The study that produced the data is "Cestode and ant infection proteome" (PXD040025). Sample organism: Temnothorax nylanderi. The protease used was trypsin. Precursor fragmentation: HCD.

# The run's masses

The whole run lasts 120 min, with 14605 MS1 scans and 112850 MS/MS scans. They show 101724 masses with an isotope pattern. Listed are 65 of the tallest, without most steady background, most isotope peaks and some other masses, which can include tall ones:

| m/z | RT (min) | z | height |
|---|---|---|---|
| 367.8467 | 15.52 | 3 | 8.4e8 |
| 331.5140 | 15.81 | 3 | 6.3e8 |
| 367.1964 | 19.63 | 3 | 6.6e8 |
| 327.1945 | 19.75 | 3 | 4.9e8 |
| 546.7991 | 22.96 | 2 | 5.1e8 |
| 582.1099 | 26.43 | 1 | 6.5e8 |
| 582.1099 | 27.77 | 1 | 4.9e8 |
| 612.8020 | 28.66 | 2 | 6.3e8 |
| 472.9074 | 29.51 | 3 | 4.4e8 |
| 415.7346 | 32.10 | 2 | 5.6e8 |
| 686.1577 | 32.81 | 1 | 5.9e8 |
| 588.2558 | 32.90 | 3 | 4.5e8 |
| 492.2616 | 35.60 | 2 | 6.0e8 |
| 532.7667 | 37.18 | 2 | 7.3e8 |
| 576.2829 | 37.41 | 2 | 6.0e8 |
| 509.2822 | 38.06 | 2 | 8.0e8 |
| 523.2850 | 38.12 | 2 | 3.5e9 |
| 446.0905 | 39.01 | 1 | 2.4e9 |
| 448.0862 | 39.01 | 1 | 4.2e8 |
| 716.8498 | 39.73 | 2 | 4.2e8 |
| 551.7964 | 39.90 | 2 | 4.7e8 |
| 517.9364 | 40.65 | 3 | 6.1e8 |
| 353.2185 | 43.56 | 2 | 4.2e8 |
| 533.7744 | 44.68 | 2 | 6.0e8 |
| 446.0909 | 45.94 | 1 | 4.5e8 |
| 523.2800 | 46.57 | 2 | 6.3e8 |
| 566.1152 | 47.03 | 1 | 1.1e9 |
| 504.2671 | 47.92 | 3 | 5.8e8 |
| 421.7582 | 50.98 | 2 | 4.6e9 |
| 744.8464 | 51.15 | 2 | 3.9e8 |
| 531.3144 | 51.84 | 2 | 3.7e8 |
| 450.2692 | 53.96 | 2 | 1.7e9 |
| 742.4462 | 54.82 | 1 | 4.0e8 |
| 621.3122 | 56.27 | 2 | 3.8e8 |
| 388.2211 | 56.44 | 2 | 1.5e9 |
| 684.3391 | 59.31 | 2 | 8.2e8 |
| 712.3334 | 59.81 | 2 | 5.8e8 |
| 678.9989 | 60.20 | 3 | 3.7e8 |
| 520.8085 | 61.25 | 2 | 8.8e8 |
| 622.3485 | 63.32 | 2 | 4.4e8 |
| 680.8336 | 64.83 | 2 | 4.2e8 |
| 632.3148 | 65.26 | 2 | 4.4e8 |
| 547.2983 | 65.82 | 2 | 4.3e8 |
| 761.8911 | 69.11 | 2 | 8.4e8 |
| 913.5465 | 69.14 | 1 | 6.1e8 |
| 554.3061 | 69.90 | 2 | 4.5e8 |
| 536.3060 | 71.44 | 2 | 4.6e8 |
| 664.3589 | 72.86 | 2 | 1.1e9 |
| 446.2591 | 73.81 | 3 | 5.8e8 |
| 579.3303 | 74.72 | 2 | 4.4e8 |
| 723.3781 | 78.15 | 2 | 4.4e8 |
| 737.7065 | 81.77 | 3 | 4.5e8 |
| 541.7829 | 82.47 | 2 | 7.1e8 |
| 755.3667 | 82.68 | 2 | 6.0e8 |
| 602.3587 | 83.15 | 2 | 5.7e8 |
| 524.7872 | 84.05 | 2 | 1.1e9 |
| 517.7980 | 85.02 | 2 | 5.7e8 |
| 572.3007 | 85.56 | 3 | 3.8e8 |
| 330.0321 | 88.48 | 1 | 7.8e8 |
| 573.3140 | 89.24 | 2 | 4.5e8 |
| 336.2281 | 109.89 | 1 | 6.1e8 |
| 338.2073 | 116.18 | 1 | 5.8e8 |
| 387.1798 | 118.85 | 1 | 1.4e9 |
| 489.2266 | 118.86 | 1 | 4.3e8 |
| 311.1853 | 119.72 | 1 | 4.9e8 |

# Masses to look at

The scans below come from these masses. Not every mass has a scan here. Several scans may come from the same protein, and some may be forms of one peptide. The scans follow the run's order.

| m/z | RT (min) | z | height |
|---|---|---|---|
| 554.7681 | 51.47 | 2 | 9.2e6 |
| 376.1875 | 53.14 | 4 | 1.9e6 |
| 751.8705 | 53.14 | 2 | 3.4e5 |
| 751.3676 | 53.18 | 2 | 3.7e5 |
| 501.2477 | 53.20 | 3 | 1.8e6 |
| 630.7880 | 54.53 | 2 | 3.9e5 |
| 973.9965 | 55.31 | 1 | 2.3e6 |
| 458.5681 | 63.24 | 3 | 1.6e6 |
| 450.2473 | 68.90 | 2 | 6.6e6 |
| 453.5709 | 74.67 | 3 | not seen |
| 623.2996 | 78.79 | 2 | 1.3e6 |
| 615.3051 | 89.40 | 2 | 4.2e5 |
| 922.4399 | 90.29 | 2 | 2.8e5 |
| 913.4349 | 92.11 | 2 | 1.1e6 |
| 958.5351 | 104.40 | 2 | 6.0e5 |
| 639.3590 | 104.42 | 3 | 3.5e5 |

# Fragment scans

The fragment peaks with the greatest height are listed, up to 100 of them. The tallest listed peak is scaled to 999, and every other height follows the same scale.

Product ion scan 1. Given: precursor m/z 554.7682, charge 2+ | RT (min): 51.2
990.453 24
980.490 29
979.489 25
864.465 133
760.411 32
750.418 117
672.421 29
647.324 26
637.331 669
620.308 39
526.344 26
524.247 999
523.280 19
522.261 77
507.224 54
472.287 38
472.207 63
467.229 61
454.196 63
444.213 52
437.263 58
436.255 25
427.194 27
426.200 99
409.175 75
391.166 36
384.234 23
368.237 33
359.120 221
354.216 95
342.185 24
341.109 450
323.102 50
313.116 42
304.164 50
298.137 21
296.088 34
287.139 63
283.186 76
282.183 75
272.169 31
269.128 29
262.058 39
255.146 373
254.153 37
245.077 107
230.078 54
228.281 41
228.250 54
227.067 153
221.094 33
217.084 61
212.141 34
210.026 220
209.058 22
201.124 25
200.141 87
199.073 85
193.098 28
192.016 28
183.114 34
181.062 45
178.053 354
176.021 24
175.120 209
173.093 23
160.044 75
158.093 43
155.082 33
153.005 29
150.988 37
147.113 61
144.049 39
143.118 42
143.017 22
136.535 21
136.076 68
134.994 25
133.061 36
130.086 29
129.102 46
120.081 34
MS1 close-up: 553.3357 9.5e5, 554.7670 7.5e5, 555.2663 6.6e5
Plausible peptides:
* EDNLIGYER (99%)
Fragment matches: 136.076 immonium Y, 158.093 y1-NH3, 175.120 y1, 193.098 int. GY-CO, 217.084 a2, 221.094 int. GY, 227.067 b2-H2O, 230.078 int. DN, 245.077 b2, 287.139 y2-NH3, 304.164 y2, 341.109 b3-H2O, 359.120 b3, 444.213 a4, 454.196 b4-H2O, 467.229 y3, 472.207 b4, 507.224 y4-NH3, 524.247 y4, 620.308 y5-NH3, 637.331 y5, 750.418 y6, 864.465 y7, 979.489 y8, 980.490 y8 13C

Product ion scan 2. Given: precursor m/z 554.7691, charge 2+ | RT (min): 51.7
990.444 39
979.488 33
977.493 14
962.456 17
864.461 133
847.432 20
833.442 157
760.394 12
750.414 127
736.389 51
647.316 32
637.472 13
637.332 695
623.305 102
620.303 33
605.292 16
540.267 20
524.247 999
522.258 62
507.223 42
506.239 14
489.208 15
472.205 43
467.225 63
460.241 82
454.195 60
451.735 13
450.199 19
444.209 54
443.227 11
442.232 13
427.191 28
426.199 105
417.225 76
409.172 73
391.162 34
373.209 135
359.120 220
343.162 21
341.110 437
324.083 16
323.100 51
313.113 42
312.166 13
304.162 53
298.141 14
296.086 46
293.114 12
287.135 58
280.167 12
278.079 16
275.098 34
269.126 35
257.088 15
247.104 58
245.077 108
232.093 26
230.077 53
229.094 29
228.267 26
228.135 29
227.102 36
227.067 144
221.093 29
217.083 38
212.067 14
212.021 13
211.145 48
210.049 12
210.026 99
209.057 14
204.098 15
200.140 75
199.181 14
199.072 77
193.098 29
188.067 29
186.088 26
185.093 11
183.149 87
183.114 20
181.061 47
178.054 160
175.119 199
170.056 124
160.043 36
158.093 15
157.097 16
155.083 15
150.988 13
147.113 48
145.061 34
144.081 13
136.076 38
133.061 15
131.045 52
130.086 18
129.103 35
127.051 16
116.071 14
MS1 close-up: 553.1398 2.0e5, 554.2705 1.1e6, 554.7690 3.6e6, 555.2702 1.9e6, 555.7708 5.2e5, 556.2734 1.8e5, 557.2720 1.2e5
Same precursor as scan 1. Recurring here: scan 1's y1, y2, y3, y4, y5, y6, y7 and y8.
Plausible peptides:
* EDNLIGYER (99%)
Fragment matches: 136.076 immonium Y, 158.093 y1-NH3, 175.119 y1, 193.098 int. GY-CO, 200.140 int. NL-CO, 217.083 a2, 221.093 int. GY, 227.067 b2-H2O, 228.135 int. NL, 230.077 int. DN, 245.077 b2, 287.135 y2-NH3, 293.114 int. YE, 304.162 y2, 341.110 b3-H2O, 343.162 int. DNL, 359.120 b3, 444.209 a4, 450.199 y3-NH3, 454.195 b4-H2O, 467.225 y3, 472.205 b4, 506.239 y4-H2O, 507.223 y4-NH3, 524.247 y4, 620.303 y5-NH3, 637.332 y5, 750.414 y6, 847.432 y7-NH3, 864.461 y7, 962.456 y8-NH3, 979.488 y8

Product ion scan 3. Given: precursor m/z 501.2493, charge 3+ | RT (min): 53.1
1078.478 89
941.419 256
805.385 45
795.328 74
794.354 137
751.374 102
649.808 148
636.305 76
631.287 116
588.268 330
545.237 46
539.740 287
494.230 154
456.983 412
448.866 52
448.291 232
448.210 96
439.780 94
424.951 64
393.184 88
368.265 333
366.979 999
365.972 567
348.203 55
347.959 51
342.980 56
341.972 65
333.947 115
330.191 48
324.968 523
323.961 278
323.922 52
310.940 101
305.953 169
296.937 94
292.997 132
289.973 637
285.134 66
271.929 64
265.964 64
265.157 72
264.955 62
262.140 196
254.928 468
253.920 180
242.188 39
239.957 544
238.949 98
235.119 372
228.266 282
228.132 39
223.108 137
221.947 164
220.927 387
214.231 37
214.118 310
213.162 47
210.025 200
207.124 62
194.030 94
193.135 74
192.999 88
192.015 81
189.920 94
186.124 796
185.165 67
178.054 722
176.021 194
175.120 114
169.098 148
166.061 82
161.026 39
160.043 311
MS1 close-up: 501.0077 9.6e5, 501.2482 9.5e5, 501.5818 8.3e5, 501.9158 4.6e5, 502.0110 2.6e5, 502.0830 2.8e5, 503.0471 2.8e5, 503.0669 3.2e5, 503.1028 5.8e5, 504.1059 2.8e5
Plausible peptides:
* NVLPHFYHTMDK (99%)
Fragment matches: 186.124 a2, 214.118 b2, 262.140 y2, 348.203 int. LPH, 393.184 y3, 494.230 y4, 539.740 y8++, 588.268 y9++, 631.287 y5, 636.305 y10-NH3++, 794.354 y6, 941.419 y7, 1078.478 y8

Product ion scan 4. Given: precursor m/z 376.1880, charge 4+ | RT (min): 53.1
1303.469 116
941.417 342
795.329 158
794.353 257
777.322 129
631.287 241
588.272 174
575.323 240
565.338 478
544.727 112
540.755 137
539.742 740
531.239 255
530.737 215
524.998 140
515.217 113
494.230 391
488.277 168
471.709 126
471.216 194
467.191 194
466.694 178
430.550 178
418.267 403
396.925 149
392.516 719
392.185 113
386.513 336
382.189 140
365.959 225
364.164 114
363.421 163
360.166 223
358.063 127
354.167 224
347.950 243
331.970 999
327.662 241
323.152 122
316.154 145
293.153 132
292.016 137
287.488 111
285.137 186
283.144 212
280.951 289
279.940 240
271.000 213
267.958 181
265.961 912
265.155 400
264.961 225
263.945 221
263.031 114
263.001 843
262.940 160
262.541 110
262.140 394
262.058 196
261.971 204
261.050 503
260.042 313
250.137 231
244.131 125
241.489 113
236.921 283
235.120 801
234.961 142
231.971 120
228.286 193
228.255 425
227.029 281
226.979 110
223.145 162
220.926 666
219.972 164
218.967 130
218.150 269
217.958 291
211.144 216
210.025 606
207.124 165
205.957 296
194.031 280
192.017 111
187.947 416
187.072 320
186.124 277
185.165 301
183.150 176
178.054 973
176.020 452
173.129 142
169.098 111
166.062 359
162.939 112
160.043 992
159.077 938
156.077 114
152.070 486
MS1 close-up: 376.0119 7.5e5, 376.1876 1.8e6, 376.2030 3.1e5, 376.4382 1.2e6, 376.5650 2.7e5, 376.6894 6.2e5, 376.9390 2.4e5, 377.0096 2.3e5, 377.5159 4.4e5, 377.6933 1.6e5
Same neutral mass as scan 3, at another charge and at about the same time. Shared peaks include scan 3's y2, y4, y5, y6, y7, y8++ and y9++.
Plausible peptides:
* NVLPHFYHTMDK (99%)
Fragment matches: 186.124 a2, 244.131 y2-H2O, 262.140 y2, 360.166 y8+++, 392.516 y9+++, 471.216 y7++, 494.230 y4, 530.737 y8-H2O++, 531.239 y8-H2O++ 13C, 539.742 y8++, 588.272 y9++, 631.287 y5, 777.322 y6-NH3, 794.353 y6, 941.417 y7

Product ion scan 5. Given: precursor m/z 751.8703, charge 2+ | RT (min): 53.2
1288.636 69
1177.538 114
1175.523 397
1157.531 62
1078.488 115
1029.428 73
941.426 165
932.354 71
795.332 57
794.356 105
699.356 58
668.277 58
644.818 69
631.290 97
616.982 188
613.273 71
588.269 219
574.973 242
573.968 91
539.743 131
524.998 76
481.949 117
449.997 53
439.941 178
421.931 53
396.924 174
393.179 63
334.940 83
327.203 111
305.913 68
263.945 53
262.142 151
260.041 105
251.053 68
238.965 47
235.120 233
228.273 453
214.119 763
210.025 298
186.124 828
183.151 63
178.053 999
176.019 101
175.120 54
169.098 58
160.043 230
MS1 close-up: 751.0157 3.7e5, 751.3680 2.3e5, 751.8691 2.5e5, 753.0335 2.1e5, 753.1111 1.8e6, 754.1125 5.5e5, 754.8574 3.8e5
Plausible peptides:
* NVLPHFYHTMDK at M+1 (99%)
Fragment matches: 186.124 a2, 214.119 b2, 235.120 int. PH, 262.142 y2, 327.203 b3, 393.179 y3, 539.743 y8++, 588.269 y9++, 613.273 y5-H2O, 631.290 y5, 644.818 y10++, 794.356 y6, 941.426 y7, 1078.488 y8, 1157.531 y9-H2O, 1175.523 y9, 1288.636 y10

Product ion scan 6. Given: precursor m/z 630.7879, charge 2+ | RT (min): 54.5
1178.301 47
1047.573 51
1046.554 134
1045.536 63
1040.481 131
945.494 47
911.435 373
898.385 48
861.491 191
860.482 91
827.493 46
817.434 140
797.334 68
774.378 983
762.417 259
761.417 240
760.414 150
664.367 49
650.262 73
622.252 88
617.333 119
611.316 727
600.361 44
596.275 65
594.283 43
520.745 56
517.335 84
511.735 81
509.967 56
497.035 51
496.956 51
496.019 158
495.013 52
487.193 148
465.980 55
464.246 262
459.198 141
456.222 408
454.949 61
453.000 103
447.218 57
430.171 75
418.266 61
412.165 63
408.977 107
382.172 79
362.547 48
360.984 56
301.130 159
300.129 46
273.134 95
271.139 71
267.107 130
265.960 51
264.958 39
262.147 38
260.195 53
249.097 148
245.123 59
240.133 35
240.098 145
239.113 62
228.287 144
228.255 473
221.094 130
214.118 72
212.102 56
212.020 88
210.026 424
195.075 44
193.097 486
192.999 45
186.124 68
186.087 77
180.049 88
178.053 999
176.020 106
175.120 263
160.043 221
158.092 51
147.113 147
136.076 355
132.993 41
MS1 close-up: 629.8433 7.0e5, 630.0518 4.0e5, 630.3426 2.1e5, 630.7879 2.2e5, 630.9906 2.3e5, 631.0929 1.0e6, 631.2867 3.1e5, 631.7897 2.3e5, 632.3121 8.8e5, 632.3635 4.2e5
Plausible peptides:
* GYEHYFTTSR (99%)
Fragment matches: 136.076 immonium Y, 158.092 y1-NH3, 175.120 y1, 193.097 a2, 221.094 b2, 239.113 int. EH-CO, 245.123 y2-NH3, 249.097 int. EH-H2O, 262.147 y2, 267.107 int. EH, 273.134 int. HY-CO, 301.130 int. HY, 412.165 int. YEH-H2O, 430.171 int. YEH, 447.218 y4-NH3, 456.222 y7++, 459.198 a4, 464.246 y4, 487.193 b4, 511.735 y8-H2O++, 520.745 y8++, 594.283 y5-NH3, 611.316 y5, 650.262 b5, 774.378 y6, 797.334 b6, 898.385 b7, 911.435 y7, 1040.481 y8

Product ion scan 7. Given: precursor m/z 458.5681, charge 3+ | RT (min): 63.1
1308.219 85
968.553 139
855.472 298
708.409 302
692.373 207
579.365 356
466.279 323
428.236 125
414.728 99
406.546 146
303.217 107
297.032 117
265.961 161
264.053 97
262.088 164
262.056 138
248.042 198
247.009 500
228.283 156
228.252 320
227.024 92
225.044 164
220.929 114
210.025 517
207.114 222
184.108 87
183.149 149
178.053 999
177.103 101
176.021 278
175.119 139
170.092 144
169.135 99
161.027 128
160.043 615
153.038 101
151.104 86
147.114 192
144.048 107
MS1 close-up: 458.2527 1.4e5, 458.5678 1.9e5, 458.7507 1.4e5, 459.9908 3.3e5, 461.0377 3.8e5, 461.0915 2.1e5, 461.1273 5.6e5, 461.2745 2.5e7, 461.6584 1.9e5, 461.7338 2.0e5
Plausible peptides:
* GSNM[Oxidation]LFEIYRK (99%)
Fragment matches: 147.114 y1, 303.217 y2, 428.236 y6++, 466.279 y3, 579.365 y4, 708.409 y5, 855.472 y6, 968.553 y7

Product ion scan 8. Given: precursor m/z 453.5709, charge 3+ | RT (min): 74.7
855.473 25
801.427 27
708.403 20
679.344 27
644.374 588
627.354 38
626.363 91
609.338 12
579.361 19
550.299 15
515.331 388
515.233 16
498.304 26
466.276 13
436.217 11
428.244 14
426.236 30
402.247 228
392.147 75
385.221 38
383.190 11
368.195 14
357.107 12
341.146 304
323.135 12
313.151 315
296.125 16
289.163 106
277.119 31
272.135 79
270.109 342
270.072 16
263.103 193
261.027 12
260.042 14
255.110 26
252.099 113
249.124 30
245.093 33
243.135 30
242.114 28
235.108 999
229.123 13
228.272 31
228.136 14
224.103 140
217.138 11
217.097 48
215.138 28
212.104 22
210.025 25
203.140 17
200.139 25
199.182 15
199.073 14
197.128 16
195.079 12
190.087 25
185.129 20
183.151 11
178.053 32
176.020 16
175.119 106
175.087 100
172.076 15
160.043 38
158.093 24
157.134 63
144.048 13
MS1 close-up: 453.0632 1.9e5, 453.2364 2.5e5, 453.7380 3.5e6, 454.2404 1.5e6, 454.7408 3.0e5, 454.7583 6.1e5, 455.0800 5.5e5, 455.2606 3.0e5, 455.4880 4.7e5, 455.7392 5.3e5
Plausible peptides:
* GSNMLFEIYRK at M+1 (60%)
* LTSSYEYLNLR (15%)
More than one sequence is compatible with the scan.
Fragment matches, assuming the first: 428.244 y6++, 466.276 y3, 550.299 y8++, 579.361 y4, 708.403 y5, 855.473 y6

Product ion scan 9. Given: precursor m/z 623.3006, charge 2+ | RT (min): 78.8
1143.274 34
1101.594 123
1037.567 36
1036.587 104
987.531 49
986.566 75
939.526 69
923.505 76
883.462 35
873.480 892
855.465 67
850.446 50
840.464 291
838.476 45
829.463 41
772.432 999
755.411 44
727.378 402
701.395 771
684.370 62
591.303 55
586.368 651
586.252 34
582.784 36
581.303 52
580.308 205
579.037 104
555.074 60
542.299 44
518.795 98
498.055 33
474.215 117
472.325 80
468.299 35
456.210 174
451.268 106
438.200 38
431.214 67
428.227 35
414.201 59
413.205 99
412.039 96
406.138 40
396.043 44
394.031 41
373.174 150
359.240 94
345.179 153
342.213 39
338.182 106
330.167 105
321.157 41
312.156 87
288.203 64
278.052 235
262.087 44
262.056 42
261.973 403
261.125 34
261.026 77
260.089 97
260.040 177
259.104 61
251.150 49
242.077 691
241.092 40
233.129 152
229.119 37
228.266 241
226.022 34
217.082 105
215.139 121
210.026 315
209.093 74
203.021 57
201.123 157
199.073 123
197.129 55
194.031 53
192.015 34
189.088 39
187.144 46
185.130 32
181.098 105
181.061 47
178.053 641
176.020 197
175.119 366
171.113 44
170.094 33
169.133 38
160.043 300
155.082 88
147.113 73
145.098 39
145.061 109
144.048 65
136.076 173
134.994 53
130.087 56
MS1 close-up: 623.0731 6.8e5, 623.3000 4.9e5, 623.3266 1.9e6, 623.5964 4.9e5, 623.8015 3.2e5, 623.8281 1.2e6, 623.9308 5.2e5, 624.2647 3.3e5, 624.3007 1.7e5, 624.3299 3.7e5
Against scan 7, the neutral mass is about 128.10 Da lighter. Shifted by that mass: scan 7's y2 to 175.119 (y1 here), y3 to 338.182 (y2 here), y4 to 451.268 (y3 here), y5 to 580.308 (y4 here), y6 to 727.378 (y5 here).
Plausible peptides:
* GSNM[Oxidation]LFEIYR (99%)
Fragment matches: 136.076 immonium Y, 145.061 b2, 175.119 y1, 241.092 b3-H2O, 242.077 b3-NH3, 259.104 b3, 321.157 y2-NH3, 338.182 y2, 406.138 b4, 451.268 y3, 580.308 y4, 591.303 precursor-CH4SO++, 727.378 y5, 840.464 y6, 923.505 y7-CH4SO

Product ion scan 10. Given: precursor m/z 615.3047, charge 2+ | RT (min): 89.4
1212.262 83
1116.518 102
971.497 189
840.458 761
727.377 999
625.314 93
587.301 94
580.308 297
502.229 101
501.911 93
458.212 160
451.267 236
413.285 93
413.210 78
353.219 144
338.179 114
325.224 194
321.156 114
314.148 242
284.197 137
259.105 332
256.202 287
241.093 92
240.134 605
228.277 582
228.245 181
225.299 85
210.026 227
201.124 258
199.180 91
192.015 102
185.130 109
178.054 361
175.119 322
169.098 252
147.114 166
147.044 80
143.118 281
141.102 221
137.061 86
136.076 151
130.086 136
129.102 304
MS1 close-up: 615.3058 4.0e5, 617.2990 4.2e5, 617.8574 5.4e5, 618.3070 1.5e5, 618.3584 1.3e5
Compared with scan 9, the neutral mass is about 15.99 Da lighter. The peaks in common include scan 9's b3, y1, y2, y3, y4, y5 and y6.
Plausible peptides:
* GSNMLFEIYR (99%)
Fragment matches: 136.076 immonium Y, 175.119 y1, 241.093 b3-H2O, 259.105 b3, 321.156 y2-NH3, 338.179 y2, 451.267 y3, 580.308 y4, 727.377 y5, 840.458 y6, 971.497 y7

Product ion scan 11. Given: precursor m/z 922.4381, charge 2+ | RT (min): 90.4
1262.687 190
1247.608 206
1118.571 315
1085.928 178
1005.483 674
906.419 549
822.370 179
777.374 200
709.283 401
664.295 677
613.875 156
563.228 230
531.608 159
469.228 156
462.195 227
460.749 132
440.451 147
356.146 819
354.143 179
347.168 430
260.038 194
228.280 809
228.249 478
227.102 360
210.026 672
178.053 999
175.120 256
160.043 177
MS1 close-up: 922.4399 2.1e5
Plausible peptides:
* QQNPEEIVEITTN[Deamidated]GDR (99%)
Fragment matches: 175.120 y1, 227.102 int. PE, 347.168 y3, 354.143 b3-NH3, 356.146 int. PEE, 462.195 y4, 469.228 int. PEEI, 664.295 y6, 709.283 b6-NH3, 777.374 y7, 822.370 b7-NH3, 906.419 y8, 1005.483 y9, 1118.571 y10, 1247.608 y11

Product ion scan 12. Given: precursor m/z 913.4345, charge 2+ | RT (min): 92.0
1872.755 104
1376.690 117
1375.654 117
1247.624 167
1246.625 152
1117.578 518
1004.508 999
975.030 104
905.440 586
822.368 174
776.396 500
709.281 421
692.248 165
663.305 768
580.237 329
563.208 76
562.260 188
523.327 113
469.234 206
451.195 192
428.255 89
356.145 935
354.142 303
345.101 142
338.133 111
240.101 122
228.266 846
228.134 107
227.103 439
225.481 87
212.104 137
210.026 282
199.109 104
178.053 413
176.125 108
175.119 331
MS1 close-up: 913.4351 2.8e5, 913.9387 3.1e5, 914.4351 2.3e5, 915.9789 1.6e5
Plausible peptides:
* [Gln->pyro-Glu]-QQNPEEIVEITTNGDR (99%)
Fragment matches: 175.119 y1, 199.109 int. PE-CO, 212.104 a2, 227.103 int. PE, 240.101 b2, 338.133 int. PEE-H2O, 354.142 b3, 356.145 int. PEE, 451.195 b4, 469.234 int. PEEI, 562.260 y5, 563.208 b5-NH3, 580.237 b5, 663.305 y6, 692.248 b6-NH3, 709.281 b6, 776.396 y7, 822.368 b7, 905.440 y8, 1004.508 y9, 1117.578 y10, 1246.625 y11, 1247.624 y11 13C, 1375.654 y12

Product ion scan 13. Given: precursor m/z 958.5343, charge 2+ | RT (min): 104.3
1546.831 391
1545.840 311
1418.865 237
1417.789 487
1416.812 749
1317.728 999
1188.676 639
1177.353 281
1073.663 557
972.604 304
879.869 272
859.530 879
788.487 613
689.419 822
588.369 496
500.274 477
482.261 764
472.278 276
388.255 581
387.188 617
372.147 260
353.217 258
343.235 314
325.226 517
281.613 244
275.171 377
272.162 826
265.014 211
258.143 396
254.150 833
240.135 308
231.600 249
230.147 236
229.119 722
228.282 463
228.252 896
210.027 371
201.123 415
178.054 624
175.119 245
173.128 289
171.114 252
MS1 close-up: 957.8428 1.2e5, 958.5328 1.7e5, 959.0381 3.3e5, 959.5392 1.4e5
Plausible peptides:
* LGTVEVEDTIAVTSILQK (99%)
Fragment matches: 171.114 b2, 173.128 int. TV-CO, 201.123 int. TV, 229.119 int. VE, 254.150 b3-H2O, 258.143 y2-NH3, 272.162 b3, 275.171 y2, 353.217 b4-H2O, 387.188 int. GTVE, 388.255 y3, 472.278 a5, 482.261 b5-H2O, 500.274 b5, 588.369 y5, 689.419 y6, 788.487 y7, 859.530 y8, 972.604 y9, 1073.663 y10, 1188.676 y11, 1317.728 y12, 1416.812 y13, 1545.840 y14, 1546.831 y14 13C

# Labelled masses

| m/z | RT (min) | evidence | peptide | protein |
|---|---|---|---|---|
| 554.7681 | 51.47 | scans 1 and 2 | EDNLIGYER | Venom dipeptidyl peptidase 4 (A0A4S2KLZ2) |
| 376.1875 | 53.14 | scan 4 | NVLPHFYHTMDK | Venom dipeptidyl peptidase 4 (A0A4S2KLZ2) |
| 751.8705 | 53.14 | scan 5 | NVLPHFYHTMDK at M+1 | Venom dipeptidyl peptidase 4 (A0A4S2KLZ2) |
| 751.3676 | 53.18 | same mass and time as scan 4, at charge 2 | NVLPHFYHTMDK | Venom dipeptidyl peptidase 4 (A0A4S2KLZ2) |
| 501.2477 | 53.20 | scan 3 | NVLPHFYHTMDK | Venom dipeptidyl peptidase 4 (A0A4S2KLZ2) |
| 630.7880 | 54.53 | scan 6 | GYEHYFTTSR | Venom dipeptidyl peptidase 4 (A0A4S2KLZ2) |
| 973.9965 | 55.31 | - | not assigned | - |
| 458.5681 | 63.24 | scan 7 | GSNM[Oxidation]LFEIYRK | Venom dipeptidyl peptidase 4 (A0A4S2KLZ2) |
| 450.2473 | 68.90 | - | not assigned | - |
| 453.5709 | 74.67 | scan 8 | GSNMLFEIYRK at M+1 (uncertain) | Venom dipeptidyl peptidase 4 (A0A4S2KLZ2), if the peptide is right |
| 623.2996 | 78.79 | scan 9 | GSNM[Oxidation]LFEIYR | Venom dipeptidyl peptidase 4 (A0A4S2KLZ2) |
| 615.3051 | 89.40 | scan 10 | GSNMLFEIYR | Venom dipeptidyl peptidase 4 (A0A4S2KLZ2) |
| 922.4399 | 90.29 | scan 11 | QQNPEEIVEITTN[Deamidated]GDR | Uncharacterized protein (A0A4S2JQQ4) |
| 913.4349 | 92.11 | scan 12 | [Gln->pyro-Glu]-QQNPEEIVEITTNGDR | Uncharacterized protein (A0A4S2JQQ4) |
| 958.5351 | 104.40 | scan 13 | LGTVEVEDTIAVTSILQK | Venom dipeptidyl peptidase 4 (A0A4S2KLZ2) |
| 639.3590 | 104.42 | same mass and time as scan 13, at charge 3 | LGTVEVEDTIAVTSILQK | Venom dipeptidyl peptidase 4 (A0A4S2KLZ2) |

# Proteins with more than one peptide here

- Scans 1, 2, 3, 4, 5, 6, 7, 9, 10 and 13: 6 peptides of Venom dipeptidyl peptidase 4 (DBV15_05223, A0A4S2KLZ2, Temnothorax longispinosus). These scans cover residues 459-468, 484-512, 576-584 and 643-654 of its 964 residues. Scan 8 may belong here too.